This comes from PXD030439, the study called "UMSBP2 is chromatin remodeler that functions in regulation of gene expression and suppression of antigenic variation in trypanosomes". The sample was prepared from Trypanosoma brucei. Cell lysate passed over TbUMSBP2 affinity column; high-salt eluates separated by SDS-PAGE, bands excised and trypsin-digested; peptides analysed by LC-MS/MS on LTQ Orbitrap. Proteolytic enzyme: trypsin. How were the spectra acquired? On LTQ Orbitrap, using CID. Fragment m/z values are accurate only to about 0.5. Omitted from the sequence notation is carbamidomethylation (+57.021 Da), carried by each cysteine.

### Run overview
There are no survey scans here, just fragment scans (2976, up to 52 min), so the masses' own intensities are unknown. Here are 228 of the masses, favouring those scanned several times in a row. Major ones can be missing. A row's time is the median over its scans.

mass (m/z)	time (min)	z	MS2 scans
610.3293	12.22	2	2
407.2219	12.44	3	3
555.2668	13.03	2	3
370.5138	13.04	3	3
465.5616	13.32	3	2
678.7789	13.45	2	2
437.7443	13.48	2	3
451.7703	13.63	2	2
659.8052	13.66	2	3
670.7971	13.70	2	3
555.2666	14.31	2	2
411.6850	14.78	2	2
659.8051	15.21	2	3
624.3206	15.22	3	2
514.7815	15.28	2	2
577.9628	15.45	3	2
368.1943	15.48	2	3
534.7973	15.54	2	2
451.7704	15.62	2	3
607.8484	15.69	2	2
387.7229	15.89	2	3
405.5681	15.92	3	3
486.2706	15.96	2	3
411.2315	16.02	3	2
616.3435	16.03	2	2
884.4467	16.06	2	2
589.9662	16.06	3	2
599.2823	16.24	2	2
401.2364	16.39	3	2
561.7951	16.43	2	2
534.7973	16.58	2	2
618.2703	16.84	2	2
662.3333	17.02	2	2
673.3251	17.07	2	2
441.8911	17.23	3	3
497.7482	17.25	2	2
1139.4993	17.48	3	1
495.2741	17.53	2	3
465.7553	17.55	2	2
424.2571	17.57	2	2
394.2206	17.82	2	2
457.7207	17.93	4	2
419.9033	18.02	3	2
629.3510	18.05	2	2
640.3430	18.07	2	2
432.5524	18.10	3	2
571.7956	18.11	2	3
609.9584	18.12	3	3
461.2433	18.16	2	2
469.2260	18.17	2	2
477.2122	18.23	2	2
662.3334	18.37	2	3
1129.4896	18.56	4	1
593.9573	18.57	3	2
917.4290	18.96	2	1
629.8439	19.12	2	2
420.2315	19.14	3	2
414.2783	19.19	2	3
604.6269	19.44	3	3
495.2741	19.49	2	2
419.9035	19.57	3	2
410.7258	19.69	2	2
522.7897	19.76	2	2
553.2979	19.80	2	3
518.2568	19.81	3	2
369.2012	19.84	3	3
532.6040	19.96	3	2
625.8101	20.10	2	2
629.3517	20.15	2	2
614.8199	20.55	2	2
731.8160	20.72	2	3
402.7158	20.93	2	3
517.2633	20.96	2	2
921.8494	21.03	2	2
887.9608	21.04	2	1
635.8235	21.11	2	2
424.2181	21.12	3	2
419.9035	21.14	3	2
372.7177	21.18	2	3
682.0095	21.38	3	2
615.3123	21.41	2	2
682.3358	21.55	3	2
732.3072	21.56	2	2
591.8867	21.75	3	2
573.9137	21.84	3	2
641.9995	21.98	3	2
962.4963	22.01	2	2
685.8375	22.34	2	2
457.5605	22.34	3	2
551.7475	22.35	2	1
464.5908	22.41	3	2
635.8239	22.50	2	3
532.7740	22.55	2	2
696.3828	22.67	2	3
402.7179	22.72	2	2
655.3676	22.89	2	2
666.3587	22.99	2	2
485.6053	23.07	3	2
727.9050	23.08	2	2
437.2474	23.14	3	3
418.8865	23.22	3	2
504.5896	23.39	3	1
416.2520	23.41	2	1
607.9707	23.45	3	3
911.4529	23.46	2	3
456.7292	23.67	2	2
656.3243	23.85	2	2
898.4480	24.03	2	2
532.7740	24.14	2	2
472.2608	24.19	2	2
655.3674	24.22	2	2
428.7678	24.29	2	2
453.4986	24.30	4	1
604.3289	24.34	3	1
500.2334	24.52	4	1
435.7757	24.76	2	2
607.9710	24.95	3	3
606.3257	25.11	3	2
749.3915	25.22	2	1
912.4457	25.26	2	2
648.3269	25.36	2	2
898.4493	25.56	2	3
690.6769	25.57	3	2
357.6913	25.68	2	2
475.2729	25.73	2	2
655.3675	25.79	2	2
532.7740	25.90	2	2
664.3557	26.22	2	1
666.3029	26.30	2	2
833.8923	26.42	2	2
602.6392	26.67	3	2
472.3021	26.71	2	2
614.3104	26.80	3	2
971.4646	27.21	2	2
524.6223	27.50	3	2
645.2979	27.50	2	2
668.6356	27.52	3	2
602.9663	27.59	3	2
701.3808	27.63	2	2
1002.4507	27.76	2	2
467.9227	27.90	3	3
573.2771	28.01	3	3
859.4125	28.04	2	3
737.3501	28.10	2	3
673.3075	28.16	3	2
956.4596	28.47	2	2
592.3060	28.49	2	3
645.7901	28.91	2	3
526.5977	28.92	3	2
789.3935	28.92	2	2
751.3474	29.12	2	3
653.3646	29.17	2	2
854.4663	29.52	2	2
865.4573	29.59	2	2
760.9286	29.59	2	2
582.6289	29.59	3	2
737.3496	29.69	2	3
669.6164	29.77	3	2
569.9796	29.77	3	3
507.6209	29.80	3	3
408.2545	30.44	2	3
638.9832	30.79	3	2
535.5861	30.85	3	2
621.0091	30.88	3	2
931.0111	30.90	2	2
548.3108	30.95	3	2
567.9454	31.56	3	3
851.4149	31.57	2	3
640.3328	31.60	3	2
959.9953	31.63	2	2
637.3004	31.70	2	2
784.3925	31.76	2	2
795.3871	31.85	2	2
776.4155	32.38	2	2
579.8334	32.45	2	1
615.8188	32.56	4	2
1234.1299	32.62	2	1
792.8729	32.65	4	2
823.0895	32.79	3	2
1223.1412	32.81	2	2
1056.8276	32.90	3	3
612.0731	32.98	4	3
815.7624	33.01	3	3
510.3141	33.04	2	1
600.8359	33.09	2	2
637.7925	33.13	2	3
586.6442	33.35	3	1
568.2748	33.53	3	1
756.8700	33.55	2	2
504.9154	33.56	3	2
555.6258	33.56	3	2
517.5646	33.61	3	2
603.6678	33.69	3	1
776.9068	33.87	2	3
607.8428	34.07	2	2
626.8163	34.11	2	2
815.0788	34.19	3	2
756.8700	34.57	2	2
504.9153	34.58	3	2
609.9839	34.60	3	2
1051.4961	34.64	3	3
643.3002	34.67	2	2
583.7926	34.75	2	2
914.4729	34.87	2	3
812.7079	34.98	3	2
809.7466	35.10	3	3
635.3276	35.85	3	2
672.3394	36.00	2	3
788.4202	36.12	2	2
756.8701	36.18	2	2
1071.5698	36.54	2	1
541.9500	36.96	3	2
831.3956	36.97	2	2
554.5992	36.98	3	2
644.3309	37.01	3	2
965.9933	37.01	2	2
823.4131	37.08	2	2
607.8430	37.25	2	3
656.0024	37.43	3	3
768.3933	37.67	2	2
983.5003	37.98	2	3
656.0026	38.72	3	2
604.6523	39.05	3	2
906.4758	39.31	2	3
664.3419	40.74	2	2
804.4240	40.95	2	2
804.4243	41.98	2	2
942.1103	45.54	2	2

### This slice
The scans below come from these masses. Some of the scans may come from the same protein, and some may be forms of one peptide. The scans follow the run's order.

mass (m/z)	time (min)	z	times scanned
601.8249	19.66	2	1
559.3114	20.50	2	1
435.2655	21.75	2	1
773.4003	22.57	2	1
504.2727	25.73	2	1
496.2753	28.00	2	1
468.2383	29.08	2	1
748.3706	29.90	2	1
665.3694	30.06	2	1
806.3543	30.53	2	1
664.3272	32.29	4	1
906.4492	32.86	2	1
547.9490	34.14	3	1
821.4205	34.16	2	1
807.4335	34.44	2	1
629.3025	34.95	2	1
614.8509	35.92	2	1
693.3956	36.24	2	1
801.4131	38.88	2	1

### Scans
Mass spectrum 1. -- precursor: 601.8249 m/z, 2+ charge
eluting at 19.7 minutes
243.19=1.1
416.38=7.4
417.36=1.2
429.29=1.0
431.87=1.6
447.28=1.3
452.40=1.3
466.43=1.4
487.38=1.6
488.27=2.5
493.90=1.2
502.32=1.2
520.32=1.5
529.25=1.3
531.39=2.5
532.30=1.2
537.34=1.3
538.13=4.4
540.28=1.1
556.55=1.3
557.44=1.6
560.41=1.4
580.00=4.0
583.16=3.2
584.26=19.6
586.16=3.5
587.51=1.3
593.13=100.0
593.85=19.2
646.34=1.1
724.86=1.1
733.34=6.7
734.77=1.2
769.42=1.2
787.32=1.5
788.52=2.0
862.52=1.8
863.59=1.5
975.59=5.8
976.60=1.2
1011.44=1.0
Rank 1: QVLESDDKLR
Certainty: firm
Protein: Trypanothione synthetase, putative (30M24.395, Q586P2)
Ions assigned:
243.19=1.1 = ?
416.38=7.4 = y3
417.36=1.2 = y3 iso1
429.29=1.0 = ?
431.87=1.6 = ?
447.28=1.3 = ?
452.40=1.3 = ?
466.43=1.4 = ?
487.38=1.6 = ?
488.27=2.5 = y8^2
493.90=1.2 = ?
502.32=1.2 = ?
520.32=1.5 = ?
529.25=1.3 = ?
531.39=2.5 = y4
532.30=1.2 = ?
537.34=1.3 = ?
538.13=4.4 = y9^2
540.28=1.1 = ?
556.55=1.3 = ?
557.44=1.6 = ?
560.41=1.4 = ?
580.00=4.0 = ?
583.16=3.2 = ?
584.26=19.6 = ?
586.16=3.5 = ?
587.51=1.3 = ?
593.13=100.0 = prec-H2O^2
593.85=19.2 = ?
646.34=1.1 = ?
724.86=1.1 = ?
733.34=6.7 = y6
734.77=1.2 = ?
769.42=1.2 = ?
787.32=1.5 = ?
788.52=2.0 = ?
862.52=1.8 = ?
863.59=1.5 = ?
975.59=5.8 = y8
976.60=1.2 = y8 iso1
1011.44=1.0 = ?

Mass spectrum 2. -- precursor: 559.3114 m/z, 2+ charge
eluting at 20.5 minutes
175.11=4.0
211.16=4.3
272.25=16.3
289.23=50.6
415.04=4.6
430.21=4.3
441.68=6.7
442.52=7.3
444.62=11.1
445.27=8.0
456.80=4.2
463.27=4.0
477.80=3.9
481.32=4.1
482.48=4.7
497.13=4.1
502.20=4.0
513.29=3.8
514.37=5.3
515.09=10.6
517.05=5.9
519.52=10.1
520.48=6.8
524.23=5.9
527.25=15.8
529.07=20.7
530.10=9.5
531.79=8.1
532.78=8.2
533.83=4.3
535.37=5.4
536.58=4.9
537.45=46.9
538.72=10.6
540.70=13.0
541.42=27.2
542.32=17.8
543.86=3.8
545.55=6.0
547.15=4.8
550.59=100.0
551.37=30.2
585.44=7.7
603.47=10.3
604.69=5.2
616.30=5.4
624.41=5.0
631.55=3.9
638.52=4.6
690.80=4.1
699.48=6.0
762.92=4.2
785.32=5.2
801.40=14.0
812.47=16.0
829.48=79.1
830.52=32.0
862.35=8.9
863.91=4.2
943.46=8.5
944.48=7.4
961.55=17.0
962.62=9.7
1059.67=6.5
Rank 1: RVVFTPENR
Certainty: firm
Protein: Trypanothione synthetase, putative (30M24.395, Q586P2)
Ions assigned:
175.11=4.0 = y1
211.16=4.3 = ?
272.25=16.3 = y2-NH3
289.23=50.6 = y2
415.04=4.6 = ?
430.21=4.3 = ?
441.68=6.7 = ?
442.52=7.3 = ?
444.62=11.1 = ?
445.27=8.0 = ?
456.80=4.2 = ?
463.27=4.0 = ?
477.80=3.9 = ?
481.32=4.1 = y8^2
482.48=4.7 = ?
497.13=4.1 = y4-H2O
502.20=4.0 = b4
513.29=3.8 = ?
514.37=5.3 = ?
515.09=10.6 = y4
517.05=5.9 = ?
519.52=10.1 = ?
520.48=6.8 = ?
524.23=5.9 = ?
527.25=15.8 = ?
529.07=20.7 = ?
530.10=9.5 = ?
531.79=8.1 = ?
532.78=8.2 = ?
533.83=4.3 = ?
535.37=5.4 = ?
536.58=4.9 = ?
537.45=46.9 = ?
538.72=10.6 = ?
540.70=13.0 = ?
541.42=27.2 = ?
542.32=17.8 = ?
543.86=3.8 = ?
545.55=6.0 = ?
547.15=4.8 = ?
550.59=100.0 = prec-H2O^2
551.37=30.2 = ?
585.44=7.7 = b5-H2O
603.47=10.3 = b5
604.69=5.2 = ?
616.30=5.4 = y5
624.41=5.0 = ?
631.55=3.9 = ?
638.52=4.6 = ?
690.80=4.1 = ?
699.48=6.0 = ?
762.92=4.2 = ?
785.32=5.2 = ?
801.40=14.0 = a7
812.47=16.0 = b7-NH3
829.48=79.1 = b7
830.52=32.0 = b7 iso1
862.35=8.9 = y7
863.91=4.2 = ?
943.46=8.5 = b8
944.48=7.4 = ?
961.55=17.0 = y8
962.62=9.7 = y8 iso1
1059.67=6.5 = ?

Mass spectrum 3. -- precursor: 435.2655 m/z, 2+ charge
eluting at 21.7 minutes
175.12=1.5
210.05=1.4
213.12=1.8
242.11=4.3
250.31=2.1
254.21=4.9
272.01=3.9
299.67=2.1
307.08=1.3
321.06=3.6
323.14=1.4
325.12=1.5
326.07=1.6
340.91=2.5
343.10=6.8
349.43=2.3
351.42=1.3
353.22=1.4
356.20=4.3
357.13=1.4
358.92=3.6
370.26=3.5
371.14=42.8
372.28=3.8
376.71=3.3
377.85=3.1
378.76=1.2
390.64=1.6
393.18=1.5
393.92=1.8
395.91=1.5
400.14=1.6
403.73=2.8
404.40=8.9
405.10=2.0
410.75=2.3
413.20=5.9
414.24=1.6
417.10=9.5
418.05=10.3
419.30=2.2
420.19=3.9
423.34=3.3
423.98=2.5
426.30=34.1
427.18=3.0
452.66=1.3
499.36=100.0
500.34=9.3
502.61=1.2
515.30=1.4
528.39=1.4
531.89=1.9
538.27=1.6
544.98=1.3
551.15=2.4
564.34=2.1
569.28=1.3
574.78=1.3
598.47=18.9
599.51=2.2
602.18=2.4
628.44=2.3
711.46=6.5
Rank 1: AVAEKVPR
Certainty: fair
Lower-ranked matches: GTLVPVQR (speculative)
The evidence is split between these peptides.
Protein: SNF2 DNA repair protein, putative (Tb11.02.5060, Q384V0), if the peptide is right
Ions assigned (best match):
175.12=1.5 = ?
210.05=1.4 = ?
213.12=1.8 = ?
242.11=4.3 = b3
250.31=2.1 = ?
254.21=4.9 = y2-H2O
272.01=3.9 = y2
299.67=2.1 = ?
307.08=1.3 = ?
321.06=3.6 = ?
323.14=1.4 = ?
325.12=1.5 = ?
326.07=1.6 = ?
340.91=2.5 = ?
343.10=6.8 = ?
349.43=2.3 = ?
351.42=1.3 = ?
353.22=1.4 = ?
356.20=4.3 = ?
357.13=1.4 = ?
358.92=3.6 = ?
370.26=3.5 = ?
371.14=42.8 = y3 or b4
372.28=3.8 = ?
376.71=3.3 = ?
377.85=3.1 = ?
378.76=1.2 = ?
390.64=1.6 = ?
393.18=1.5 = ?
393.92=1.8 = ?
395.91=1.5 = ?
400.14=1.6 = ?
403.73=2.8 = ?
404.40=8.9 = ?
405.10=2.0 = ?
410.75=2.3 = ?
413.20=5.9 = ?
414.24=1.6 = ?
417.10=9.5 = ?
418.05=10.3 = ?
419.30=2.2 = ?
420.19=3.9 = ?
423.34=3.3 = ?
423.98=2.5 = ?
426.30=34.1 = prec-H2O^2
427.18=3.0 = ?
452.66=1.3 = ?
499.36=100.0 = y4
500.34=9.3 = y4 iso1
502.61=1.2 = ?
515.30=1.4 = ?
528.39=1.4 = ?
531.89=1.9 = ?
538.27=1.6 = ?
544.98=1.3 = ?
551.15=2.4 = ?
564.34=2.1 = ?
569.28=1.3 = ?
574.78=1.3 = ?
598.47=18.9 = b6
599.51=2.2 = b6 iso1
602.18=2.4 = ?
628.44=2.3 = y5
711.46=6.5 = ?

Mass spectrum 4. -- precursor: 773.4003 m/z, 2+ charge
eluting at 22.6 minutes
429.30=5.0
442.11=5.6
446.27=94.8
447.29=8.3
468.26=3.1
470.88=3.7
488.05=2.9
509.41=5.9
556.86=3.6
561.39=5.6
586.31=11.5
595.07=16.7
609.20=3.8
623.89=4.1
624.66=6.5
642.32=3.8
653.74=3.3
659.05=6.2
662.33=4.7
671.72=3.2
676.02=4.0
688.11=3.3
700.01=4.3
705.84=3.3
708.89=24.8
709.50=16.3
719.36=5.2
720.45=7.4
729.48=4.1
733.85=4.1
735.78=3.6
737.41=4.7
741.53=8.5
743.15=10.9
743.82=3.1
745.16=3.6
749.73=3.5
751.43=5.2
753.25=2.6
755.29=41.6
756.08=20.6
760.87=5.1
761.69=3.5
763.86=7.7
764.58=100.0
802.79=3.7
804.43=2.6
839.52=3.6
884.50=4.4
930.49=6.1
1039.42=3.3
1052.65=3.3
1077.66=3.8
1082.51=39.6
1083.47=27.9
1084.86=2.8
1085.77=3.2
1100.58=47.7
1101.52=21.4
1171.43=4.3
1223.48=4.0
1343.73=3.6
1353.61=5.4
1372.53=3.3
Rank 1: EVEQLRETDASLR
Certainty: firm
Protein: Prokaryotic-type class I peptide chain release factors domain-containing protein (Tb10.70.7440, Q38CG3)
Ions assigned:
429.30=5.0 = y4-NH3
442.11=5.6 = ?
446.27=94.8 = y4
447.29=8.3 = y4 iso1
468.26=3.1 = b4-H2O
470.88=3.7 = ?
488.05=2.9 = ?
509.41=5.9 = ?
556.86=3.6 = ?
561.39=5.6 = y5
586.31=11.5 = b10^2 or y10-H2O^2
595.07=16.7 = y10^2
609.20=3.8 = ?
623.89=4.1 = ?
624.66=6.5 = ?
642.32=3.8 = ?
653.74=3.3 = ?
659.05=6.2 = ?
662.33=4.7 = y6
671.72=3.2 = ?
676.02=4.0 = ?
688.11=3.3 = ?
700.01=4.3 = ?
705.84=3.3 = ?
708.89=24.8 = y12^2
709.50=16.3 = ?
719.36=5.2 = ?
720.45=7.4 = ?
729.48=4.1 = ?
733.85=4.1 = ?
735.78=3.6 = ?
737.41=4.7 = b6-H2O
741.53=8.5 = ?
743.15=10.9 = ?
743.82=3.1 = ?
745.16=3.6 = ?
749.73=3.5 = ?
751.43=5.2 = ?
753.25=2.6 = ?
755.29=41.6 = b6
756.08=20.6 = ?
760.87=5.1 = ?
761.69=3.5 = ?
763.86=7.7 = ?
764.58=100.0 = prec-H2O^2
802.79=3.7 = ?
804.43=2.6 = ?
839.52=3.6 = ?
884.50=4.4 = b7
930.49=6.1 = y8-NH3
1039.42=3.3 = ?
1052.65=3.3 = ?
1077.66=3.8 = ?
1082.51=39.6 = b9-H2O
1083.47=27.9 = ?
1084.86=2.8 = ?
1085.77=3.2 = ?
1100.58=47.7 = b9
1101.52=21.4 = b9 iso1
1171.43=4.3 = ?
1223.48=4.0 = ?
1343.73=3.6 = a12
1353.61=5.4 = b12-H2O
1372.53=3.3 = ?

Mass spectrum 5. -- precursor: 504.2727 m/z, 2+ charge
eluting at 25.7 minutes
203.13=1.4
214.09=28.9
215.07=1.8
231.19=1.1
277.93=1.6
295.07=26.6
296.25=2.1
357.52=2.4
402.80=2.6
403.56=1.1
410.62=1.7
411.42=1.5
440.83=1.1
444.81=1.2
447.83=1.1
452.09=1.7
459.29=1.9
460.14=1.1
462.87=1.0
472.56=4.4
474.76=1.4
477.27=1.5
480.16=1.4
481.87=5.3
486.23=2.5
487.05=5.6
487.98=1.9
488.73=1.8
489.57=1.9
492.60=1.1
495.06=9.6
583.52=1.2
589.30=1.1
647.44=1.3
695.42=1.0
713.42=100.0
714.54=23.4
Rank 1: FM(ox)PQTLVR
Certainty: fair
Protein: Trypanothione synthetase, putative (30M24.395, Q586P2), if the peptide is right
Ions assigned:
203.13=1.4 = ?
214.09=28.9 = ?
215.07=1.8 = ?
231.19=1.1 = ?
277.93=1.6 = ?
295.07=26.6 = b2
296.25=2.1 = ?
357.52=2.4 = y6^2
402.80=2.6 = ?
403.56=1.1 = ?
410.62=1.7 = ?
411.42=1.5 = ?
440.83=1.1 = ?
444.81=1.2 = ?
447.83=1.1 = ?
452.09=1.7 = ?
459.29=1.9 = ?
460.14=1.1 = ?
462.87=1.0 = ?
472.56=4.4 = ?
474.76=1.4 = ?
477.27=1.5 = ?
480.16=1.4 = ?
481.87=5.3 = ?
486.23=2.5 = ?
487.05=5.6 = ?
487.98=1.9 = ?
488.73=1.8 = ?
489.57=1.9 = ?
492.60=1.1 = ?
495.06=9.6 = prec-H2O^2
583.52=1.2 = ?
589.30=1.1 = ?
647.44=1.3 = ?
695.42=1.0 = ?
713.42=100.0 = y6
714.54=23.4 = y6 iso1

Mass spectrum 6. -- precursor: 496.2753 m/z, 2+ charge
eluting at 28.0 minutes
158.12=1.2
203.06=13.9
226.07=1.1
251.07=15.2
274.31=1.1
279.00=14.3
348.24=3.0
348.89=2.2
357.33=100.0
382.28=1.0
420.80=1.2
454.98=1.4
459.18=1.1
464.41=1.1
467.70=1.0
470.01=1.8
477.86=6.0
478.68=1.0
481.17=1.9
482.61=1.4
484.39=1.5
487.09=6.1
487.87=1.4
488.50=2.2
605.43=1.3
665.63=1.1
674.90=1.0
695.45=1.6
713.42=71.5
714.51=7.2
Rank 1: FMPQTLVR
Certainty: good
Protein: Trypanothione synthetase, putative (30M24.395, Q586P2)
Ions assigned:
158.12=1.2 = ?
203.06=13.9 = ?
226.07=1.1 = ?
251.07=15.2 = a2
274.31=1.1 = ?
279.00=14.3 = b2
348.24=3.0 = a3
348.89=2.2 = ?
357.33=100.0 = y6^2
382.28=1.0 = ?
420.80=1.2 = ?
454.98=1.4 = ?
459.18=1.1 = ?
464.41=1.1 = ?
467.70=1.0 = ?
470.01=1.8 = ?
477.86=6.0 = ?
478.68=1.0 = ?
481.17=1.9 = ?
482.61=1.4 = ?
484.39=1.5 = ?
487.09=6.1 = ?
487.87=1.4 = ?
488.50=2.2 = y4
605.43=1.3 = ?
665.63=1.1 = ?
674.90=1.0 = ?
695.45=1.6 = ?
713.42=71.5 = y6
714.51=7.2 = y6 iso1

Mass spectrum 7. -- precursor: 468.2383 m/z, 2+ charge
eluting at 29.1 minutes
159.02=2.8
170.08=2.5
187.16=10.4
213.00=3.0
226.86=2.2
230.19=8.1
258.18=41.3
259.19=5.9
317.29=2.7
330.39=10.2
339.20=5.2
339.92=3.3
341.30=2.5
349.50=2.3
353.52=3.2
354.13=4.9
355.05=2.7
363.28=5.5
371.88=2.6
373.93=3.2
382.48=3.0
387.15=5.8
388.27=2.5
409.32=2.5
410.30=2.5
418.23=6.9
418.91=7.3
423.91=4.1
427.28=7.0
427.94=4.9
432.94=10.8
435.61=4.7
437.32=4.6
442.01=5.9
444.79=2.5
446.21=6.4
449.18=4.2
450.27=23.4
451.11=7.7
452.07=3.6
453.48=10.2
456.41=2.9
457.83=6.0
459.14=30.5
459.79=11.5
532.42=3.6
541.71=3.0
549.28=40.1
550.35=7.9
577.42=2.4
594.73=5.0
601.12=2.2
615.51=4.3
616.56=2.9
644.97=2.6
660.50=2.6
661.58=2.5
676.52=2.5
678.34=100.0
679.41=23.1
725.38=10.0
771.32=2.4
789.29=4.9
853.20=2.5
Rank 1: AWEMTGLK
Certainty: firm
Protein: Trypanothione synthetase, putative (30M24.395, Q586P2)
Ions assigned:
159.02=2.8 = W immonium
170.08=2.5 = ?
187.16=10.4 = ?
213.00=3.0 = ?
226.86=2.2 = ?
230.19=8.1 = a2
258.18=41.3 = b2
259.19=5.9 = ?
317.29=2.7 = y3
330.39=10.2 = ?
339.20=5.2 = ?
339.92=3.3 = ?
341.30=2.5 = ?
349.50=2.3 = ?
353.52=3.2 = ?
354.13=4.9 = ?
355.05=2.7 = ?
363.28=5.5 = ?
371.88=2.6 = ?
373.93=3.2 = ?
382.48=3.0 = ?
387.15=5.8 = b3
388.27=2.5 = ?
409.32=2.5 = ?
410.30=2.5 = ?
418.23=6.9 = y4
418.91=7.3 = ?
423.91=4.1 = ?
427.28=7.0 = ?
427.94=4.9 = ?
432.94=10.8 = y7^2
435.61=4.7 = ?
437.32=4.6 = ?
442.01=5.9 = ?
444.79=2.5 = ?
446.21=6.4 = ?
449.18=4.2 = ?
450.27=23.4 = ?
451.11=7.7 = ?
452.07=3.6 = ?
453.48=10.2 = ?
456.41=2.9 = ?
457.83=6.0 = ?
459.14=30.5 = prec-H2O^2
459.79=11.5 = ?
532.42=3.6 = ?
541.71=3.0 = ?
549.28=40.1 = y5
550.35=7.9 = y5 iso1
577.42=2.4 = ?
594.73=5.0 = ?
601.12=2.2 = ?
615.51=4.3 = ?
616.56=2.9 = ?
644.97=2.6 = ?
660.50=2.6 = ?
661.58=2.5 = ?
676.52=2.5 = ?
678.34=100.0 = y6
679.41=23.1 = y6 iso1
725.38=10.0 = ?
771.32=2.4 = b7-H2O
789.29=4.9 = b7
853.20=2.5 = ?

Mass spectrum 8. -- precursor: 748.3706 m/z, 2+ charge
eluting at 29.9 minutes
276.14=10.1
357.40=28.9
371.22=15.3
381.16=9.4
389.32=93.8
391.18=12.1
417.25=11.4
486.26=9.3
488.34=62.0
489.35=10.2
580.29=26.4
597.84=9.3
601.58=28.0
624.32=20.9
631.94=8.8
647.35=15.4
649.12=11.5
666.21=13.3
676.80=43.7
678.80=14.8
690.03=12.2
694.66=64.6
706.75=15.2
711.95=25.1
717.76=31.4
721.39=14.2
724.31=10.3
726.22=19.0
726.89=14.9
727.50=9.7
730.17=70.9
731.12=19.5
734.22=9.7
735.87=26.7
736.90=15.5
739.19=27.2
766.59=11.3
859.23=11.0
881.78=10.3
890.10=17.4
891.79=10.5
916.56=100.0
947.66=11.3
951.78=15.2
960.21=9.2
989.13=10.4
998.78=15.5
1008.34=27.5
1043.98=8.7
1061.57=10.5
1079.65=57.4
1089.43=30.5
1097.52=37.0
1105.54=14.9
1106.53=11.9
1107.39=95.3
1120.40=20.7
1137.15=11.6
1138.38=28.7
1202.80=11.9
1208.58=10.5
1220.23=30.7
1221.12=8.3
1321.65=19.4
Rank 1: ASEEYGEELVLTR
Certainty: firm
Protein: CYTH domain-containing protein (Tb10.61.1110, Q387X8)
Ions assigned:
276.14=10.1 = y2
357.40=28.9 = ?
371.22=15.3 = y3-H2O
381.16=9.4 = ?
389.32=93.8 = y3
391.18=12.1 = ?
417.25=11.4 = b4
486.26=9.3 = ?
488.34=62.0 = y4
489.35=10.2 = y4 iso1
580.29=26.4 = b5
597.84=9.3 = ?
601.58=28.0 = y5
624.32=20.9 = ?
631.94=8.8 = ?
647.35=15.4 = ?
649.12=11.5 = ?
666.21=13.3 = ?
676.80=43.7 = ?
678.80=14.8 = ?
690.03=12.2 = ?
694.66=64.6 = ?
706.75=15.2 = ?
711.95=25.1 = ?
717.76=31.4 = ?
721.39=14.2 = ?
724.31=10.3 = ?
726.22=19.0 = ?
726.89=14.9 = ?
727.50=9.7 = ?
730.17=70.9 = y6
731.12=19.5 = y6 iso1
734.22=9.7 = ?
735.87=26.7 = ?
736.90=15.5 = ?
739.19=27.2 = ?
766.59=11.3 = ?
859.23=11.0 = ?
881.78=10.3 = ?
890.10=17.4 = ?
891.79=10.5 = ?
916.56=100.0 = y8
947.66=11.3 = ?
951.78=15.2 = ?
960.21=9.2 = ?
989.13=10.4 = ?
998.78=15.5 = ?
1008.34=27.5 = b9
1043.98=8.7 = ?
1061.57=10.5 = y9-H2O
1079.65=57.4 = y9
1089.43=30.5 = b10-H2O
1097.52=37.0 = ?
1105.54=14.9 = ?
1106.53=11.9 = ?
1107.39=95.3 = b10
1120.40=20.7 = ?
1137.15=11.6 = ?
1138.38=28.7 = ?
1202.80=11.9 = ?
1208.58=10.5 = y10
1220.23=30.7 = ?
1221.12=8.3 = ?
1321.65=19.4 = b12

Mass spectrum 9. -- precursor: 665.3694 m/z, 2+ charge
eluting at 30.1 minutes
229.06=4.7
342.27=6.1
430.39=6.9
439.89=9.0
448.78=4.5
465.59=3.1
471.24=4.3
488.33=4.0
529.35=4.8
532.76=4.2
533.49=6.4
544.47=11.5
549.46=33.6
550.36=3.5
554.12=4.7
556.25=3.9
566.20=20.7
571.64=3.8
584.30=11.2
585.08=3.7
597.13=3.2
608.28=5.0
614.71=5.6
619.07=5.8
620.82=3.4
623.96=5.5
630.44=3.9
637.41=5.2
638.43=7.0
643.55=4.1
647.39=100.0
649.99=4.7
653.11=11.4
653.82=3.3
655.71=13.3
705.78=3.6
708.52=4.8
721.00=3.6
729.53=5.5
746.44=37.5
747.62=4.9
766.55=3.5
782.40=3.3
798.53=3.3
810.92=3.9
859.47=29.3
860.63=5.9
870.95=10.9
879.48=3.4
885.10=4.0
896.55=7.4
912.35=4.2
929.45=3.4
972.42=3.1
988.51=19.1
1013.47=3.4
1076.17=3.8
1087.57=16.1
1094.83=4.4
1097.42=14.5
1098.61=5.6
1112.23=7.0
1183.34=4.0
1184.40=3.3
Rank 1: EIVELVNDTVAK
Certainty: firm
Protein: Prokaryotic-type class I peptide chain release factors domain-containing protein (Tb10.70.7440, Q38CG3)
Ions assigned:
229.06=4.7 = ?
342.27=6.1 = b3
430.39=6.9 = ?
439.89=9.0 = ?
448.78=4.5 = ?
465.59=3.1 = ?
471.24=4.3 = b4
488.33=4.0 = ?
529.35=4.8 = ?
532.76=4.2 = ?
533.49=6.4 = ?
544.47=11.5 = y10^2
549.46=33.6 = ?
550.36=3.5 = ?
554.12=4.7 = ?
556.25=3.9 = a5
566.20=20.7 = b5-H2O
571.64=3.8 = ?
584.30=11.2 = b5
585.08=3.7 = ?
597.13=3.2 = ?
608.28=5.0 = ?
614.71=5.6 = ?
619.07=5.8 = ?
620.82=3.4 = ?
623.96=5.5 = ?
630.44=3.9 = ?
637.41=5.2 = ?
638.43=7.0 = ?
643.55=4.1 = ?
647.39=100.0 = y6
649.99=4.7 = ?
653.11=11.4 = ?
653.82=3.3 = ?
655.71=13.3 = ?
705.78=3.6 = ?
708.52=4.8 = ?
721.00=3.6 = ?
729.53=5.5 = ?
746.44=37.5 = y7
747.62=4.9 = y7 iso1
766.55=3.5 = ?
782.40=3.3 = ?
798.53=3.3 = ?
810.92=3.9 = ?
859.47=29.3 = y8
860.63=5.9 = y8 iso1
870.95=10.9 = ?
879.48=3.4 = ?
885.10=4.0 = ?
896.55=7.4 = ?
912.35=4.2 = b8
929.45=3.4 = ?
972.42=3.1 = ?
988.51=19.1 = y9
1013.47=3.4 = b9
1076.17=3.8 = ?
1087.57=16.1 = y10
1094.83=4.4 = ?
1097.42=14.5 = ?
1098.61=5.6 = ?
1112.23=7.0 = ?
1183.34=4.0 = ?
1184.40=3.3 = ?

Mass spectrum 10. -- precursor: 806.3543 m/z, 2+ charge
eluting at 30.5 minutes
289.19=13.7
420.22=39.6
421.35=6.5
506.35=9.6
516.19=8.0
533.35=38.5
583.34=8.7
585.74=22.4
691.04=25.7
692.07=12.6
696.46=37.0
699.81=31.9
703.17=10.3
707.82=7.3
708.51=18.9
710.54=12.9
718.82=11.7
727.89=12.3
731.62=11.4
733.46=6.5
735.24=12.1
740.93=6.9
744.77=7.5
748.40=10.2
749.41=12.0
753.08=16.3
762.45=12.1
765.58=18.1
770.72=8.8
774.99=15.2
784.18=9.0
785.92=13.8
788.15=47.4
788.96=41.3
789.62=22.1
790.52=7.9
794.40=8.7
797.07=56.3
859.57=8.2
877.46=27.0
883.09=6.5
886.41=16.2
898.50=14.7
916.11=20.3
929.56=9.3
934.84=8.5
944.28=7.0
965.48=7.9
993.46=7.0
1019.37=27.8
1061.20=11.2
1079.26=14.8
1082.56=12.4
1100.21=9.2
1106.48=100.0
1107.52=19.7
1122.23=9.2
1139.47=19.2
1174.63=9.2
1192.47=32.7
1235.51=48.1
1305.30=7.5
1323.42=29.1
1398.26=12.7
Rank 1: GGVYESCYYLMNR
Certainty: firm
Protein: Trypanothione synthetase, putative (30M24.395, Q586P2)
Ions assigned:
289.19=13.7 = y2
420.22=39.6 = y3
421.35=6.5 = y3 iso1
506.35=9.6 = b5
516.19=8.0 = y4-NH3
533.35=38.5 = y4
583.34=8.7 = ?
585.74=22.4 = ?
691.04=25.7 = ?
692.07=12.6 = ?
696.46=37.0 = y5
699.81=31.9 = y10^2
703.17=10.3 = ?
707.82=7.3 = ?
708.51=18.9 = ?
710.54=12.9 = ?
718.82=11.7 = ?
727.89=12.3 = ?
731.62=11.4 = ?
733.46=6.5 = ?
735.24=12.1 = b7-H2O
740.93=6.9 = ?
744.77=7.5 = ?
748.40=10.2 = ?
749.41=12.0 = y11^2
753.08=16.3 = b7
762.45=12.1 = ?
765.58=18.1 = ?
770.72=8.8 = ?
774.99=15.2 = ?
784.18=9.0 = ?
785.92=13.8 = ?
788.15=47.4 = ?
788.96=41.3 = ?
789.62=22.1 = ?
790.52=7.9 = ?
794.40=8.7 = ?
797.07=56.3 = prec-H2O^2
859.57=8.2 = y6
877.46=27.0 = ?
883.09=6.5 = ?
886.41=16.2 = ?
898.50=14.7 = ?
916.11=20.3 = ?
929.56=9.3 = ?
934.84=8.5 = ?
944.28=7.0 = ?
965.48=7.9 = ?
993.46=7.0 = ?
1019.37=27.8 = y7
1061.20=11.2 = ?
1079.26=14.8 = b9
1082.56=12.4 = ?
1100.21=9.2 = ?
1106.48=100.0 = y8
1107.52=19.7 = y8 iso1
1122.23=9.2 = ?
1139.47=19.2 = ?
1174.63=9.2 = ?
1192.47=32.7 = b10
1235.51=48.1 = y9
1305.30=7.5 = b11-H2O
1323.42=29.1 = b11
1398.26=12.7 = ?

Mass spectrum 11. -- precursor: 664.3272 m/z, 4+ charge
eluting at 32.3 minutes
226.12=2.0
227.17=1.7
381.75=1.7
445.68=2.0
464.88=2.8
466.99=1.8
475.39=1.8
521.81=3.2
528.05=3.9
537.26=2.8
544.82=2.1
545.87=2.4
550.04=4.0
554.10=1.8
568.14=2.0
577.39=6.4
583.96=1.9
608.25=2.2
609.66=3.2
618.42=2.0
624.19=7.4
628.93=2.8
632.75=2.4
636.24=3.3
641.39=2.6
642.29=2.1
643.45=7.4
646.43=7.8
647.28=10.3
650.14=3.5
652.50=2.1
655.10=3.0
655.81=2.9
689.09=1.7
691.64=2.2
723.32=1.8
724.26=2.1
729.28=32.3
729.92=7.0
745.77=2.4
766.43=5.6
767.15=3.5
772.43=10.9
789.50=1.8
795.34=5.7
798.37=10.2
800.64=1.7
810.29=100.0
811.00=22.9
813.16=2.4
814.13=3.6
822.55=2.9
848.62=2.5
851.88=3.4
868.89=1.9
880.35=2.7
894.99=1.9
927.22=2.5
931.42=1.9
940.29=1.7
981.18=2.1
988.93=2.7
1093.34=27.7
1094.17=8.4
Rank 1: unassigned

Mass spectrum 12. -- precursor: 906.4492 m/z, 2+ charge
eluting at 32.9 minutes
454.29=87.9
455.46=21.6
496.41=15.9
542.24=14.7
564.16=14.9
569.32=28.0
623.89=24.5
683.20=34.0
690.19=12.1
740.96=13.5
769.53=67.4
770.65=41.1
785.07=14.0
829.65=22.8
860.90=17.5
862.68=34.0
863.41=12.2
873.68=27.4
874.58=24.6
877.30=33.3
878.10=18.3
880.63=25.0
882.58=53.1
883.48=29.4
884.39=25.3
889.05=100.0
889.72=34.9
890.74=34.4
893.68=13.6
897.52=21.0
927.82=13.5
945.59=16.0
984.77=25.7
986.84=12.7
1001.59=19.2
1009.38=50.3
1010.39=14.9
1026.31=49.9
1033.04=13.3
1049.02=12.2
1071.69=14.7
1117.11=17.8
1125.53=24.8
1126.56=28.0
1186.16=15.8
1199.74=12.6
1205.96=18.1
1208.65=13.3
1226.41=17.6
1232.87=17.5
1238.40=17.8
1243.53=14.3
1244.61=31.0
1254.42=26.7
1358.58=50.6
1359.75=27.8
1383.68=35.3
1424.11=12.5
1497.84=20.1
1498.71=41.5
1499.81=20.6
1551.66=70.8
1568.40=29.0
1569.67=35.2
Rank 1: WQNEENEISLDPIPK
Certainty: firm
Protein: CYTH domain-containing protein (Tb10.61.1110, Q387X8)
Ions assigned:
454.29=87.9 = y4
455.46=21.6 = y4 iso1
496.41=15.9 = ?
542.24=14.7 = ?
564.16=14.9 = ?
569.32=28.0 = y5
623.89=24.5 = ?
683.20=34.0 = ?
690.19=12.1 = ?
740.96=13.5 = ?
769.53=67.4 = y7
770.65=41.1 = y7 iso1
785.07=14.0 = ?
829.65=22.8 = ?
860.90=17.5 = ?
862.68=34.0 = ?
863.41=12.2 = ?
873.68=27.4 = ?
874.58=24.6 = ?
877.30=33.3 = ?
878.10=18.3 = ?
880.63=25.0 = ?
882.58=53.1 = y8
883.48=29.4 = y8 iso1
884.39=25.3 = ?
889.05=100.0 = ?
889.72=34.9 = ?
890.74=34.4 = ?
893.68=13.6 = ?
897.52=21.0 = prec-H2O^2
927.82=13.5 = ?
945.59=16.0 = ?
984.77=25.7 = ?
986.84=12.7 = ?
1001.59=19.2 = ?
1009.38=50.3 = ?
1010.39=14.9 = ?
1026.31=49.9 = ?
1033.04=13.3 = ?
1049.02=12.2 = ?
1071.69=14.7 = ?
1117.11=17.8 = ?
1125.53=24.8 = y10
1126.56=28.0 = ?
1186.16=15.8 = ?
1199.74=12.6 = ?
1205.96=18.1 = ?
1208.65=13.3 = ?
1226.41=17.6 = ?
1232.87=17.5 = ?
1238.40=17.8 = ?
1243.53=14.3 = b10
1244.61=31.0 = ?
1254.42=26.7 = ?
1358.58=50.6 = b11
1359.75=27.8 = b11 iso1
1383.68=35.3 = y12
1424.11=12.5 = ?
1497.84=20.1 = y13
1498.71=41.5 = ?
1499.81=20.6 = ?
1551.66=70.8 = b13-NH3
1568.40=29.0 = ?
1569.67=35.2 = ?

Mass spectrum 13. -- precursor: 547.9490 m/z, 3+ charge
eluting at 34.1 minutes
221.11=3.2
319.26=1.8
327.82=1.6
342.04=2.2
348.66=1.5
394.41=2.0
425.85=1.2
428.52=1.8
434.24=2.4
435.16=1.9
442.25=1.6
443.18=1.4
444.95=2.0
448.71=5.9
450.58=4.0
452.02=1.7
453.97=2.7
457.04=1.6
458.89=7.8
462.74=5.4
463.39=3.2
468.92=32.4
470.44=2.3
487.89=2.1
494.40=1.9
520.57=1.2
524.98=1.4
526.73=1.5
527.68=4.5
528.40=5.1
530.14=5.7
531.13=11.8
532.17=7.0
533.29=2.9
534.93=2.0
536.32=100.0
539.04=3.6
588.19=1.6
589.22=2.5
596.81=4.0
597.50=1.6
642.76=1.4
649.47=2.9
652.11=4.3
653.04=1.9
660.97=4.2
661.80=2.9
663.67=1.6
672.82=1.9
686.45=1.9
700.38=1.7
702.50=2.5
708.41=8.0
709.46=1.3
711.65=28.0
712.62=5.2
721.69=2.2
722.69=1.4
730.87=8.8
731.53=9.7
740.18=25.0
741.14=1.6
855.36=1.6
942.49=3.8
Rank 1: YGTQLHSFFLEATK
Certainty: firm
Protein: Trypanothione synthetase, putative (30M24.395, Q586P2)
Ions assigned:
221.11=3.2 = b2
319.26=1.8 = ?
327.82=1.6 = ?
342.04=2.2 = ?
348.66=1.5 = ?
394.41=2.0 = b7^2
425.85=1.2 = ?
428.52=1.8 = ?
434.24=2.4 = ?
435.16=1.9 = ?
442.25=1.6 = ?
443.18=1.4 = ?
444.95=2.0 = ?
448.71=5.9 = ?
450.58=4.0 = ?
452.02=1.7 = ?
453.97=2.7 = ?
457.04=1.6 = ?
458.89=7.8 = ?
462.74=5.4 = ?
463.39=3.2 = ?
468.92=32.4 = y12-H2O^3
470.44=2.3 = ?
487.89=2.1 = ?
494.40=1.9 = ?
520.57=1.2 = ?
524.98=1.4 = ?
526.73=1.5 = ?
527.68=4.5 = ?
528.40=5.1 = ?
530.14=5.7 = ?
531.13=11.8 = ?
532.17=7.0 = ?
533.29=2.9 = ?
534.93=2.0 = ?
536.32=100.0 = ?
539.04=3.6 = ?
588.19=1.6 = ?
589.22=2.5 = ?
596.81=4.0 = y10^2
597.50=1.6 = ?
642.76=1.4 = ?
649.47=2.9 = ?
652.11=4.3 = ?
653.04=1.9 = ?
660.97=4.2 = y11^2
661.80=2.9 = ?
663.67=1.6 = ?
672.82=1.9 = ?
686.45=1.9 = ?
700.38=1.7 = ?
702.50=2.5 = ?
708.41=8.0 = y6
709.46=1.3 = y6 iso1
711.65=28.0 = y12^2
712.62=5.2 = ?
721.69=2.2 = ?
722.69=1.4 = ?
730.87=8.8 = y13-H2O^2
731.53=9.7 = ?
740.18=25.0 = y13^2
741.14=1.6 = ?
855.36=1.6 = ?
942.49=3.8 = y8

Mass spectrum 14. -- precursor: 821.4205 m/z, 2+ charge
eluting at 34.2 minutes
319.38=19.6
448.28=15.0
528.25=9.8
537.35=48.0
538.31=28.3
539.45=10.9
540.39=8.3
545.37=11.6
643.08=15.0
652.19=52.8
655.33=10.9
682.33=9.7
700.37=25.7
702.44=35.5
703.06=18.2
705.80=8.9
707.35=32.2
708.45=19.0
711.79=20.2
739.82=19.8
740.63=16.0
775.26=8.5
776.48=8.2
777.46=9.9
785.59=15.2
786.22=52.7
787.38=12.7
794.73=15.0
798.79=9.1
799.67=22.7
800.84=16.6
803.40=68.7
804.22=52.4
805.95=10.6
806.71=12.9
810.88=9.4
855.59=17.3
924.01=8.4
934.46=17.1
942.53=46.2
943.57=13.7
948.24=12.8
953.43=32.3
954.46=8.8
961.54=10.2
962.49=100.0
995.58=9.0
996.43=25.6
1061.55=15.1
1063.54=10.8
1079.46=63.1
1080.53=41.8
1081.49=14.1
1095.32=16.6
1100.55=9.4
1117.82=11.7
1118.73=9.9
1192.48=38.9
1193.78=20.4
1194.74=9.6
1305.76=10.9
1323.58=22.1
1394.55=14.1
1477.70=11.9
Rank 1: YGTQLHSFFLEATK
Certainty: firm
Protein: Trypanothione synthetase, putative (30M24.395, Q586P2)
Ions assigned:
319.38=19.6 = y3
448.28=15.0 = y4
528.25=9.8 = ?
537.35=48.0 = ?
538.31=28.3 = ?
539.45=10.9 = ?
540.39=8.3 = ?
545.37=11.6 = b5-H2O
643.08=15.0 = ?
652.19=52.8 = ?
655.33=10.9 = ?
682.33=9.7 = b6-H2O
700.37=25.7 = b6
702.44=35.5 = ?
703.06=18.2 = ?
705.80=8.9 = ?
707.35=32.2 = ?
708.45=19.0 = ?
711.79=20.2 = ?
739.82=19.8 = ?
740.63=16.0 = ?
775.26=8.5 = ?
776.48=8.2 = ?
777.46=9.9 = ?
785.59=15.2 = ?
786.22=52.7 = ?
787.38=12.7 = ?
794.73=15.0 = ?
798.79=9.1 = ?
799.67=22.7 = ?
800.84=16.6 = ?
803.40=68.7 = ?
804.22=52.4 = ?
805.95=10.6 = ?
806.71=12.9 = ?
810.88=9.4 = ?
855.59=17.3 = y7
924.01=8.4 = ?
934.46=17.1 = b8
942.53=46.2 = y8
943.57=13.7 = y8 iso1
948.24=12.8 = ?
953.43=32.3 = ?
954.46=8.8 = ?
961.54=10.2 = ?
962.49=100.0 = ?
995.58=9.0 = ?
996.43=25.6 = ?
1061.55=15.1 = y9-H2O
1063.54=10.8 = b9-H2O
1079.46=63.1 = y9
1080.53=41.8 = y9 iso1
1081.49=14.1 = ?
1095.32=16.6 = ?
1100.55=9.4 = ?
1117.82=11.7 = ?
1118.73=9.9 = ?
1192.48=38.9 = y10
1193.78=20.4 = ?
1194.74=9.6 = ?
1305.76=10.9 = b11-H2O
1323.58=22.1 = b11
1394.55=14.1 = b12
1477.70=11.9 = b13-H2O

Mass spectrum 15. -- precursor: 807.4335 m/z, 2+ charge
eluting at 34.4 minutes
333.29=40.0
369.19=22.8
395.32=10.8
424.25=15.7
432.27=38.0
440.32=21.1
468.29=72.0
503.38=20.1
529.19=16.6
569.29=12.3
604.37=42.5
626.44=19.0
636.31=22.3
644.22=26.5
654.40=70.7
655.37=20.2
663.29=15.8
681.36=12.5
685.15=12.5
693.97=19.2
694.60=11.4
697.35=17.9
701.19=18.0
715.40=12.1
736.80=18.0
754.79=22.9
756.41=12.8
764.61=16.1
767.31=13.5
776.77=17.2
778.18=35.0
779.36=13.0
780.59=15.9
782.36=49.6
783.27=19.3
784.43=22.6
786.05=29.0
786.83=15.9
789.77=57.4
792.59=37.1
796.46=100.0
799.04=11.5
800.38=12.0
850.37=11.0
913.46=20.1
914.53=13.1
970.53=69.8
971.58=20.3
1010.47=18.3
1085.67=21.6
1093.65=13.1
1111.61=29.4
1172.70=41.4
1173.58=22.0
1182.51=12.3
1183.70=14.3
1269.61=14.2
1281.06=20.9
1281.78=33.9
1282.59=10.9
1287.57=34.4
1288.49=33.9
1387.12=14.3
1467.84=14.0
Rank 1: GAVVDSDGIPVTAVWK
Certainty: firm
Protein: Trypanothione synthetase, putative (30M24.395, Q586P2)
Ions assigned:
333.29=40.0 = y2
369.19=22.8 = ?
395.32=10.8 = ?
424.25=15.7 = b5-H2O
432.27=38.0 = y3
440.32=21.1 = ?
468.29=72.0 = ?
503.38=20.1 = y4
529.19=16.6 = b6
569.29=12.3 = ?
604.37=42.5 = y5
626.44=19.0 = b7-H2O
636.31=22.3 = ?
644.22=26.5 = b7
654.40=70.7 = ?
655.37=20.2 = ?
663.29=15.8 = ?
681.36=12.5 = ?
685.15=12.5 = ?
693.97=19.2 = y13^2
694.60=11.4 = ?
697.35=17.9 = ?
701.19=18.0 = b8
715.40=12.1 = ?
736.80=18.0 = ?
754.79=22.9 = ?
756.41=12.8 = ?
764.61=16.1 = ?
767.31=13.5 = ?
776.77=17.2 = ?
778.18=35.0 = ?
779.36=13.0 = ?
780.59=15.9 = ?
782.36=49.6 = ?
783.27=19.3 = ?
784.43=22.6 = ?
786.05=29.0 = ?
786.83=15.9 = ?
789.77=57.4 = ?
792.59=37.1 = ?
796.46=100.0 = b9-H2O
799.04=11.5 = ?
800.38=12.0 = y7
850.37=11.0 = ?
913.46=20.1 = y8
914.53=13.1 = y8 iso1
970.53=69.8 = y9
971.58=20.3 = y9 iso1
1010.47=18.3 = b11
1085.67=21.6 = y10
1093.65=13.1 = b12-H2O
1111.61=29.4 = b12
1172.70=41.4 = y11
1173.58=22.0 = y11 iso1
1182.51=12.3 = b13
1183.70=14.3 = ?
1269.61=14.2 = y12-H2O
1281.06=20.9 = ?
1281.78=33.9 = b14
1282.59=10.9 = b14 iso1
1287.57=34.4 = y12
1288.49=33.9 = y12 iso1
1387.12=14.3 = ?
1467.84=14.0 = b15

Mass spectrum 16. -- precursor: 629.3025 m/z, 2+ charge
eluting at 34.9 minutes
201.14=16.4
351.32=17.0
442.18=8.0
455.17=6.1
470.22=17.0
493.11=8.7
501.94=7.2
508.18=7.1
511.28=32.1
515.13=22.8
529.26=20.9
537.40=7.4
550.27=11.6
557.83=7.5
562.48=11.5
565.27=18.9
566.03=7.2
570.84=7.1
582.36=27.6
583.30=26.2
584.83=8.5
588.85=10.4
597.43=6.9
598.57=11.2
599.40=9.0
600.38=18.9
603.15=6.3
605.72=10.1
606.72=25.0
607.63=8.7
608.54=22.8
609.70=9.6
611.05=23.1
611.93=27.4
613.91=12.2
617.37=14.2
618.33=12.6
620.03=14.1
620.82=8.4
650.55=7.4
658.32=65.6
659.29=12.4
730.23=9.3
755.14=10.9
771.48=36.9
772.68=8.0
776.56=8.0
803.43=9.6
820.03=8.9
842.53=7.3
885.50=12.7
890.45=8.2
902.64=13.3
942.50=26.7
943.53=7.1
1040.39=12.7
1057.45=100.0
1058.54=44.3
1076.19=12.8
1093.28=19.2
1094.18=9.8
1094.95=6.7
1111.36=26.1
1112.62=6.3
Rank 1: SIDGNLFCGFK
Certainty: firm
Protein: Trypanothione synthetase, putative (30M24.395, Q586P2)
Ions assigned:
201.14=16.4 = b2
351.32=17.0 = y3
442.18=8.0 = ?
455.17=6.1 = ?
470.22=17.0 = b5-NH3
493.11=8.7 = ?
501.94=7.2 = ?
508.18=7.1 = ?
511.28=32.1 = y4
515.13=22.8 = ?
529.26=20.9 = y9^2
537.40=7.4 = ?
550.27=11.6 = ?
557.83=7.5 = ?
562.48=11.5 = ?
565.27=18.9 = ?
566.03=7.2 = ?
570.84=7.1 = ?
582.36=27.6 = b6-H2O
583.30=26.2 = ?
584.83=8.5 = ?
588.85=10.4 = ?
597.43=6.9 = ?
598.57=11.2 = ?
599.40=9.0 = ?
600.38=18.9 = b6
603.15=6.3 = ?
605.72=10.1 = ?
606.72=25.0 = ?
607.63=8.7 = ?
608.54=22.8 = ?
609.70=9.6 = ?
611.05=23.1 = ?
611.93=27.4 = ?
613.91=12.2 = ?
617.37=14.2 = ?
618.33=12.6 = ?
620.03=14.1 = ?
620.82=8.4 = ?
650.55=7.4 = ?
658.32=65.6 = y5
659.29=12.4 = y5 iso1
730.23=9.3 = ?
755.14=10.9 = ?
771.48=36.9 = y6
772.68=8.0 = ?
776.56=8.0 = ?
803.43=9.6 = ?
820.03=8.9 = ?
842.53=7.3 = ?
885.50=12.7 = y7
890.45=8.2 = b8-NH3
902.64=13.3 = ?
942.50=26.7 = y8
943.53=7.1 = y8 iso1
1040.39=12.7 = ?
1057.45=100.0 = y9
1058.54=44.3 = y9 iso1
1076.19=12.8 = ?
1093.28=19.2 = ?
1094.18=9.8 = ?
1094.95=6.7 = ?
1111.36=26.1 = ?
1112.62=6.3 = ?

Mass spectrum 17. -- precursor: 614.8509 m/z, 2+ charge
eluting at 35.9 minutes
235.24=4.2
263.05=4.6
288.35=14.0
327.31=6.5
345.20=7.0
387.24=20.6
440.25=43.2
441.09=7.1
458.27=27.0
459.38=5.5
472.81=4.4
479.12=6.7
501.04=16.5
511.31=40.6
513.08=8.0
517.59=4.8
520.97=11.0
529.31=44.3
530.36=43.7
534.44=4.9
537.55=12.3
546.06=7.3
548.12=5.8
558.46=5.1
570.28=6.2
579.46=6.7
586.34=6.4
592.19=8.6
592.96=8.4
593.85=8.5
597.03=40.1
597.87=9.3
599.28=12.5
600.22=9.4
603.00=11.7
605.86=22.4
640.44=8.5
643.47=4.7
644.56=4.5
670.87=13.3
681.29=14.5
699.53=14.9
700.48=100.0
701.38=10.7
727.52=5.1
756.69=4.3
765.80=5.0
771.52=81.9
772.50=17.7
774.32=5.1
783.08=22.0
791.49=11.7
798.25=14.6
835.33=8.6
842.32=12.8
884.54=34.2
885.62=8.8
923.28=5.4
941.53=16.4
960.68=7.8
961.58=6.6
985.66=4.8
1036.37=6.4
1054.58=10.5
Rank 1: GADATIIEVALR
Certainty: tentative
Protein: adenylate cyclase (Tb04.30O21.310, Q583G9), if the peptide is right
Ions assigned:
235.24=4.2 = ?
263.05=4.6 = ?
288.35=14.0 = y2
327.31=6.5 = ?
345.20=7.0 = ?
387.24=20.6 = ?
440.25=43.2 = y4-H2O
441.09=7.1 = y4-H2O iso1
458.27=27.0 = y4
459.38=5.5 = y4 iso1
472.81=4.4 = ?
479.12=6.7 = ?
501.04=16.5 = ?
511.31=40.6 = b6-H2O
513.08=8.0 = ?
517.59=4.8 = ?
520.97=11.0 = ?
529.31=44.3 = b6
530.36=43.7 = ?
534.44=4.9 = ?
537.55=12.3 = ?
546.06=7.3 = ?
548.12=5.8 = ?
558.46=5.1 = ?
570.28=6.2 = y5-NH3
579.46=6.7 = ?
586.34=6.4 = y11^2
592.19=8.6 = ?
592.96=8.4 = ?
593.85=8.5 = ?
597.03=40.1 = ?
597.87=9.3 = ?
599.28=12.5 = ?
600.22=9.4 = ?
603.00=11.7 = ?
605.86=22.4 = prec-H2O^2
640.44=8.5 = ?
643.47=4.7 = ?
644.56=4.5 = ?
670.87=13.3 = ?
681.29=14.5 = ?
699.53=14.9 = ?
700.48=100.0 = y6
701.38=10.7 = y6 iso1
727.52=5.1 = ?
756.69=4.3 = ?
765.80=5.0 = ?
771.52=81.9 = b8
772.50=17.7 = b8 iso1
774.32=5.1 = ?
783.08=22.0 = ?
791.49=11.7 = ?
798.25=14.6 = ?
835.33=8.6 = ?
842.32=12.8 = ?
884.54=34.2 = ?
885.62=8.8 = ?
923.28=5.4 = ?
941.53=16.4 = b10
960.68=7.8 = ?
961.58=6.6 = ?
985.66=4.8 = y9
1036.37=6.4 = ?
1054.58=10.5 = b11

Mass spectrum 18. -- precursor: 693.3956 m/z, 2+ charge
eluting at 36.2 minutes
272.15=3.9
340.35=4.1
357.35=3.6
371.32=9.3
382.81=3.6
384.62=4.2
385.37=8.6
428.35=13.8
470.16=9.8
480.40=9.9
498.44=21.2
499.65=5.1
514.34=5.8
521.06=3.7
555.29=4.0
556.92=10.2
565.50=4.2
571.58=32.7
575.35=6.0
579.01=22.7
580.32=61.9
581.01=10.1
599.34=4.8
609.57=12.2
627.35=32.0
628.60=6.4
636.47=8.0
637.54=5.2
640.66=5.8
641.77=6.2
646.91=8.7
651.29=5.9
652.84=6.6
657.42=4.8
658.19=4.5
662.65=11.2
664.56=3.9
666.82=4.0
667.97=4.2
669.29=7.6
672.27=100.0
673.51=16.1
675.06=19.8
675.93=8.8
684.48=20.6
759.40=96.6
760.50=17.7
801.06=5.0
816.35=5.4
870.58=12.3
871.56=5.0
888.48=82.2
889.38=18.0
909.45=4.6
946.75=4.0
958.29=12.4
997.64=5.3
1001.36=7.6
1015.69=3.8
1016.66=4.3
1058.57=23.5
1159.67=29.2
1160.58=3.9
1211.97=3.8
Rank 1: LITGLESPFGPVR
Certainty: firm
Protein: Trypanothione synthetase, putative (30M24.395, Q586P2)
Ions assigned:
272.15=3.9 = ?
340.35=4.1 = ?
357.35=3.6 = a4
371.32=9.3 = y3
382.81=3.6 = ?
384.62=4.2 = ?
385.37=8.6 = b4
428.35=13.8 = y4
470.16=9.8 = a5
480.40=9.9 = b5-H2O
498.44=21.2 = b5
499.65=5.1 = ?
514.34=5.8 = ?
521.06=3.7 = ?
555.29=4.0 = ?
556.92=10.2 = ?
565.50=4.2 = ?
571.58=32.7 = y11-H2O^2
575.35=6.0 = y5
579.01=22.7 = ?
580.32=61.9 = y11^2
581.01=10.1 = ?
599.34=4.8 = ?
609.57=12.2 = b6-H2O
627.35=32.0 = b6
628.60=6.4 = ?
636.47=8.0 = ?
637.54=5.2 = ?
640.66=5.8 = ?
641.77=6.2 = ?
646.91=8.7 = ?
651.29=5.9 = ?
652.84=6.6 = ?
657.42=4.8 = ?
658.19=4.5 = ?
662.65=11.2 = ?
664.56=3.9 = ?
666.82=4.0 = ?
667.97=4.2 = ?
669.29=7.6 = ?
672.27=100.0 = y6
673.51=16.1 = ?
675.06=19.8 = ?
675.93=8.8 = ?
684.48=20.6 = prec-H2O^2
759.40=96.6 = y7
760.50=17.7 = y7 iso1
801.06=5.0 = ?
816.35=5.4 = ?
870.58=12.3 = y8-H2O
871.56=5.0 = ?
888.48=82.2 = y8
889.38=18.0 = y8 iso1
909.45=4.6 = ?
946.75=4.0 = ?
958.29=12.4 = b9
997.64=5.3 = b10-H2O
1001.36=7.6 = ?
1015.69=3.8 = b10
1016.66=4.3 = ?
1058.57=23.5 = y10
1159.67=29.2 = y11
1160.58=3.9 = y11 iso1
1211.97=3.8 = ?

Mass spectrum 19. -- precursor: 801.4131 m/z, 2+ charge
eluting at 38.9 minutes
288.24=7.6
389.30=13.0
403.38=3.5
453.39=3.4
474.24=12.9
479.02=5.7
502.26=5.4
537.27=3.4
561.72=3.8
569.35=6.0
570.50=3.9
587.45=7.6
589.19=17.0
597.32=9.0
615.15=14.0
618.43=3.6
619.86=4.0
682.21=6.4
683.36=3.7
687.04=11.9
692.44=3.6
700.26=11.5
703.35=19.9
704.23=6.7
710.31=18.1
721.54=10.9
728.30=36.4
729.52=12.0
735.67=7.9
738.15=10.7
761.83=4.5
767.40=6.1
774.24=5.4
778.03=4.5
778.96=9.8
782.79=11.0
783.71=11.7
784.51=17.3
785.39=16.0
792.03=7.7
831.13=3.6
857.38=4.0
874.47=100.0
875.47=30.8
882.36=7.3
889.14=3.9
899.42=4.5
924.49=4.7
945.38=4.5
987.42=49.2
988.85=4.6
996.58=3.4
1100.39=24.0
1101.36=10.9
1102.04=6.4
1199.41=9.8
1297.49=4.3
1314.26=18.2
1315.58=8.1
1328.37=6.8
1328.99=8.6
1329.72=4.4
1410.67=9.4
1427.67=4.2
Rank 1: LCDILLGNNWDIR
Certainty: firm
Protein: Trypanothione synthetase, putative (30M24.395, Q586P2)
Ions assigned:
288.24=7.6 = y2
389.30=13.0 = b3
403.38=3.5 = y3
453.39=3.4 = ?
474.24=12.9 = a4
479.02=5.7 = ?
502.26=5.4 = b4
537.27=3.4 = ?
561.72=3.8 = ?
569.35=6.0 = ?
570.50=3.9 = ?
587.45=7.6 = ?
589.19=17.0 = y4
597.32=9.0 = b5-H2O
615.15=14.0 = b5
618.43=3.6 = ?
619.86=4.0 = ?
682.21=6.4 = ?
683.36=3.7 = ?
687.04=11.9 = ?
692.44=3.6 = ?
700.26=11.5 = a6
703.35=19.9 = y5
704.23=6.7 = y5 iso1
710.31=18.1 = b6-H2O
721.54=10.9 = ?
728.30=36.4 = b6
729.52=12.0 = ?
735.67=7.9 = ?
738.15=10.7 = ?
761.83=4.5 = ?
767.40=6.1 = b7-H2O
774.24=5.4 = ?
778.03=4.5 = ?
778.96=9.8 = ?
782.79=11.0 = ?
783.71=11.7 = ?
784.51=17.3 = ?
785.39=16.0 = ?
792.03=7.7 = ?
831.13=3.6 = ?
857.38=4.0 = y7-NH3
874.47=100.0 = y7
875.47=30.8 = y7 iso1
882.36=7.3 = b8-NH3
889.14=3.9 = ?
899.42=4.5 = b8
924.49=4.7 = ?
945.38=4.5 = ?
987.42=49.2 = y8
988.85=4.6 = ?
996.58=3.4 = b9-NH3
1100.39=24.0 = y9
1101.36=10.9 = y9 iso1
1102.04=6.4 = ?
1199.41=9.8 = b10
1297.49=4.3 = b11-NH3
1314.26=18.2 = ?
1315.58=8.1 = ?
1328.37=6.8 = ?
1328.99=8.6 = ?
1329.72=4.4 = ?
1410.67=9.4 = b12-NH3
1427.67=4.2 = b12

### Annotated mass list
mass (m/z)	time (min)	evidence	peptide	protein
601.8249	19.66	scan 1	QVLESDDKLR	30M24.395
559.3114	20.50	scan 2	RVVFTPENR	30M24.395
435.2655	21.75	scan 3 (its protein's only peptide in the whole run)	AVAEKVPR (uncertain)	SNF2 DNA repair protein, putative (Q384V0), if the peptide is right (rests on one peptide)
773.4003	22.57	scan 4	EVEQLRETDASLR	Prokaryotic-type class I peptide chain release factors domain-containing protein (Q38CG3)
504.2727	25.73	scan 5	FM(ox)PQTLVR (uncertain)	30M24.395, if the peptide is right
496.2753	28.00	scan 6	FMPQTLVR	30M24.395
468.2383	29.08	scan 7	AWEMTGLK	30M24.395
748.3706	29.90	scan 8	ASEEYGEELVLTR	CYTH domain-containing protein (Q387X8)
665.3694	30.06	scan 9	EIVELVNDTVAK	Prokaryotic-type class I peptide chain release factors domain-containing protein (Q38CG3)
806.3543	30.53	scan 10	GGVYESCYYLMNR	30M24.395
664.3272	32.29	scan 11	unknown	-
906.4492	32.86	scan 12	WQNEENEISLDPIPK	CYTH domain-containing protein (Q387X8)
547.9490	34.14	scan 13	YGTQLHSFFLEATK	30M24.395
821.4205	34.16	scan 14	YGTQLHSFFLEATK	30M24.395
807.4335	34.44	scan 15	GAVVDSDGIPVTAVWK	30M24.395
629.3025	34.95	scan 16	SIDGNLFCGFK	30M24.395
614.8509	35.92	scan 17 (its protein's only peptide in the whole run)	GADATIIEVALR (uncertain)	Tb04.30O21.310, if the peptide is right (rests on one peptide)
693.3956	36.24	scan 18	LITGLESPFGPVR	30M24.395
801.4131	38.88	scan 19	LCDILLGNNWDIR	30M24.395

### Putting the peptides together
- Scans 1, 2, 6, 7, 10, 13, 14, 15, 16, 18 and 19: 10 peptides of Trypanothione synthetase, putative (30M24.395, Q586P2). These scans cover residues 44-54, 218-226, 252-264, 273-296, 374-389, 435-450, 482-494 and 612-624 of its 627 residues. Scan 5 may belong here too.
- Scans 4 and 9: 2 peptides of Prokaryotic-type class I peptide chain release factors domain-containing protein (Tb10.70.7440, Q38CG3). These scans cover residues 224-236 and 594-605 of its 632 residues.
- Scans 8 and 12: 2 peptides of CYTH domain-containing protein (Tb10.61.1110, Q387X8). These scans cover residues 144-156 and 283-297 of its 605 residues.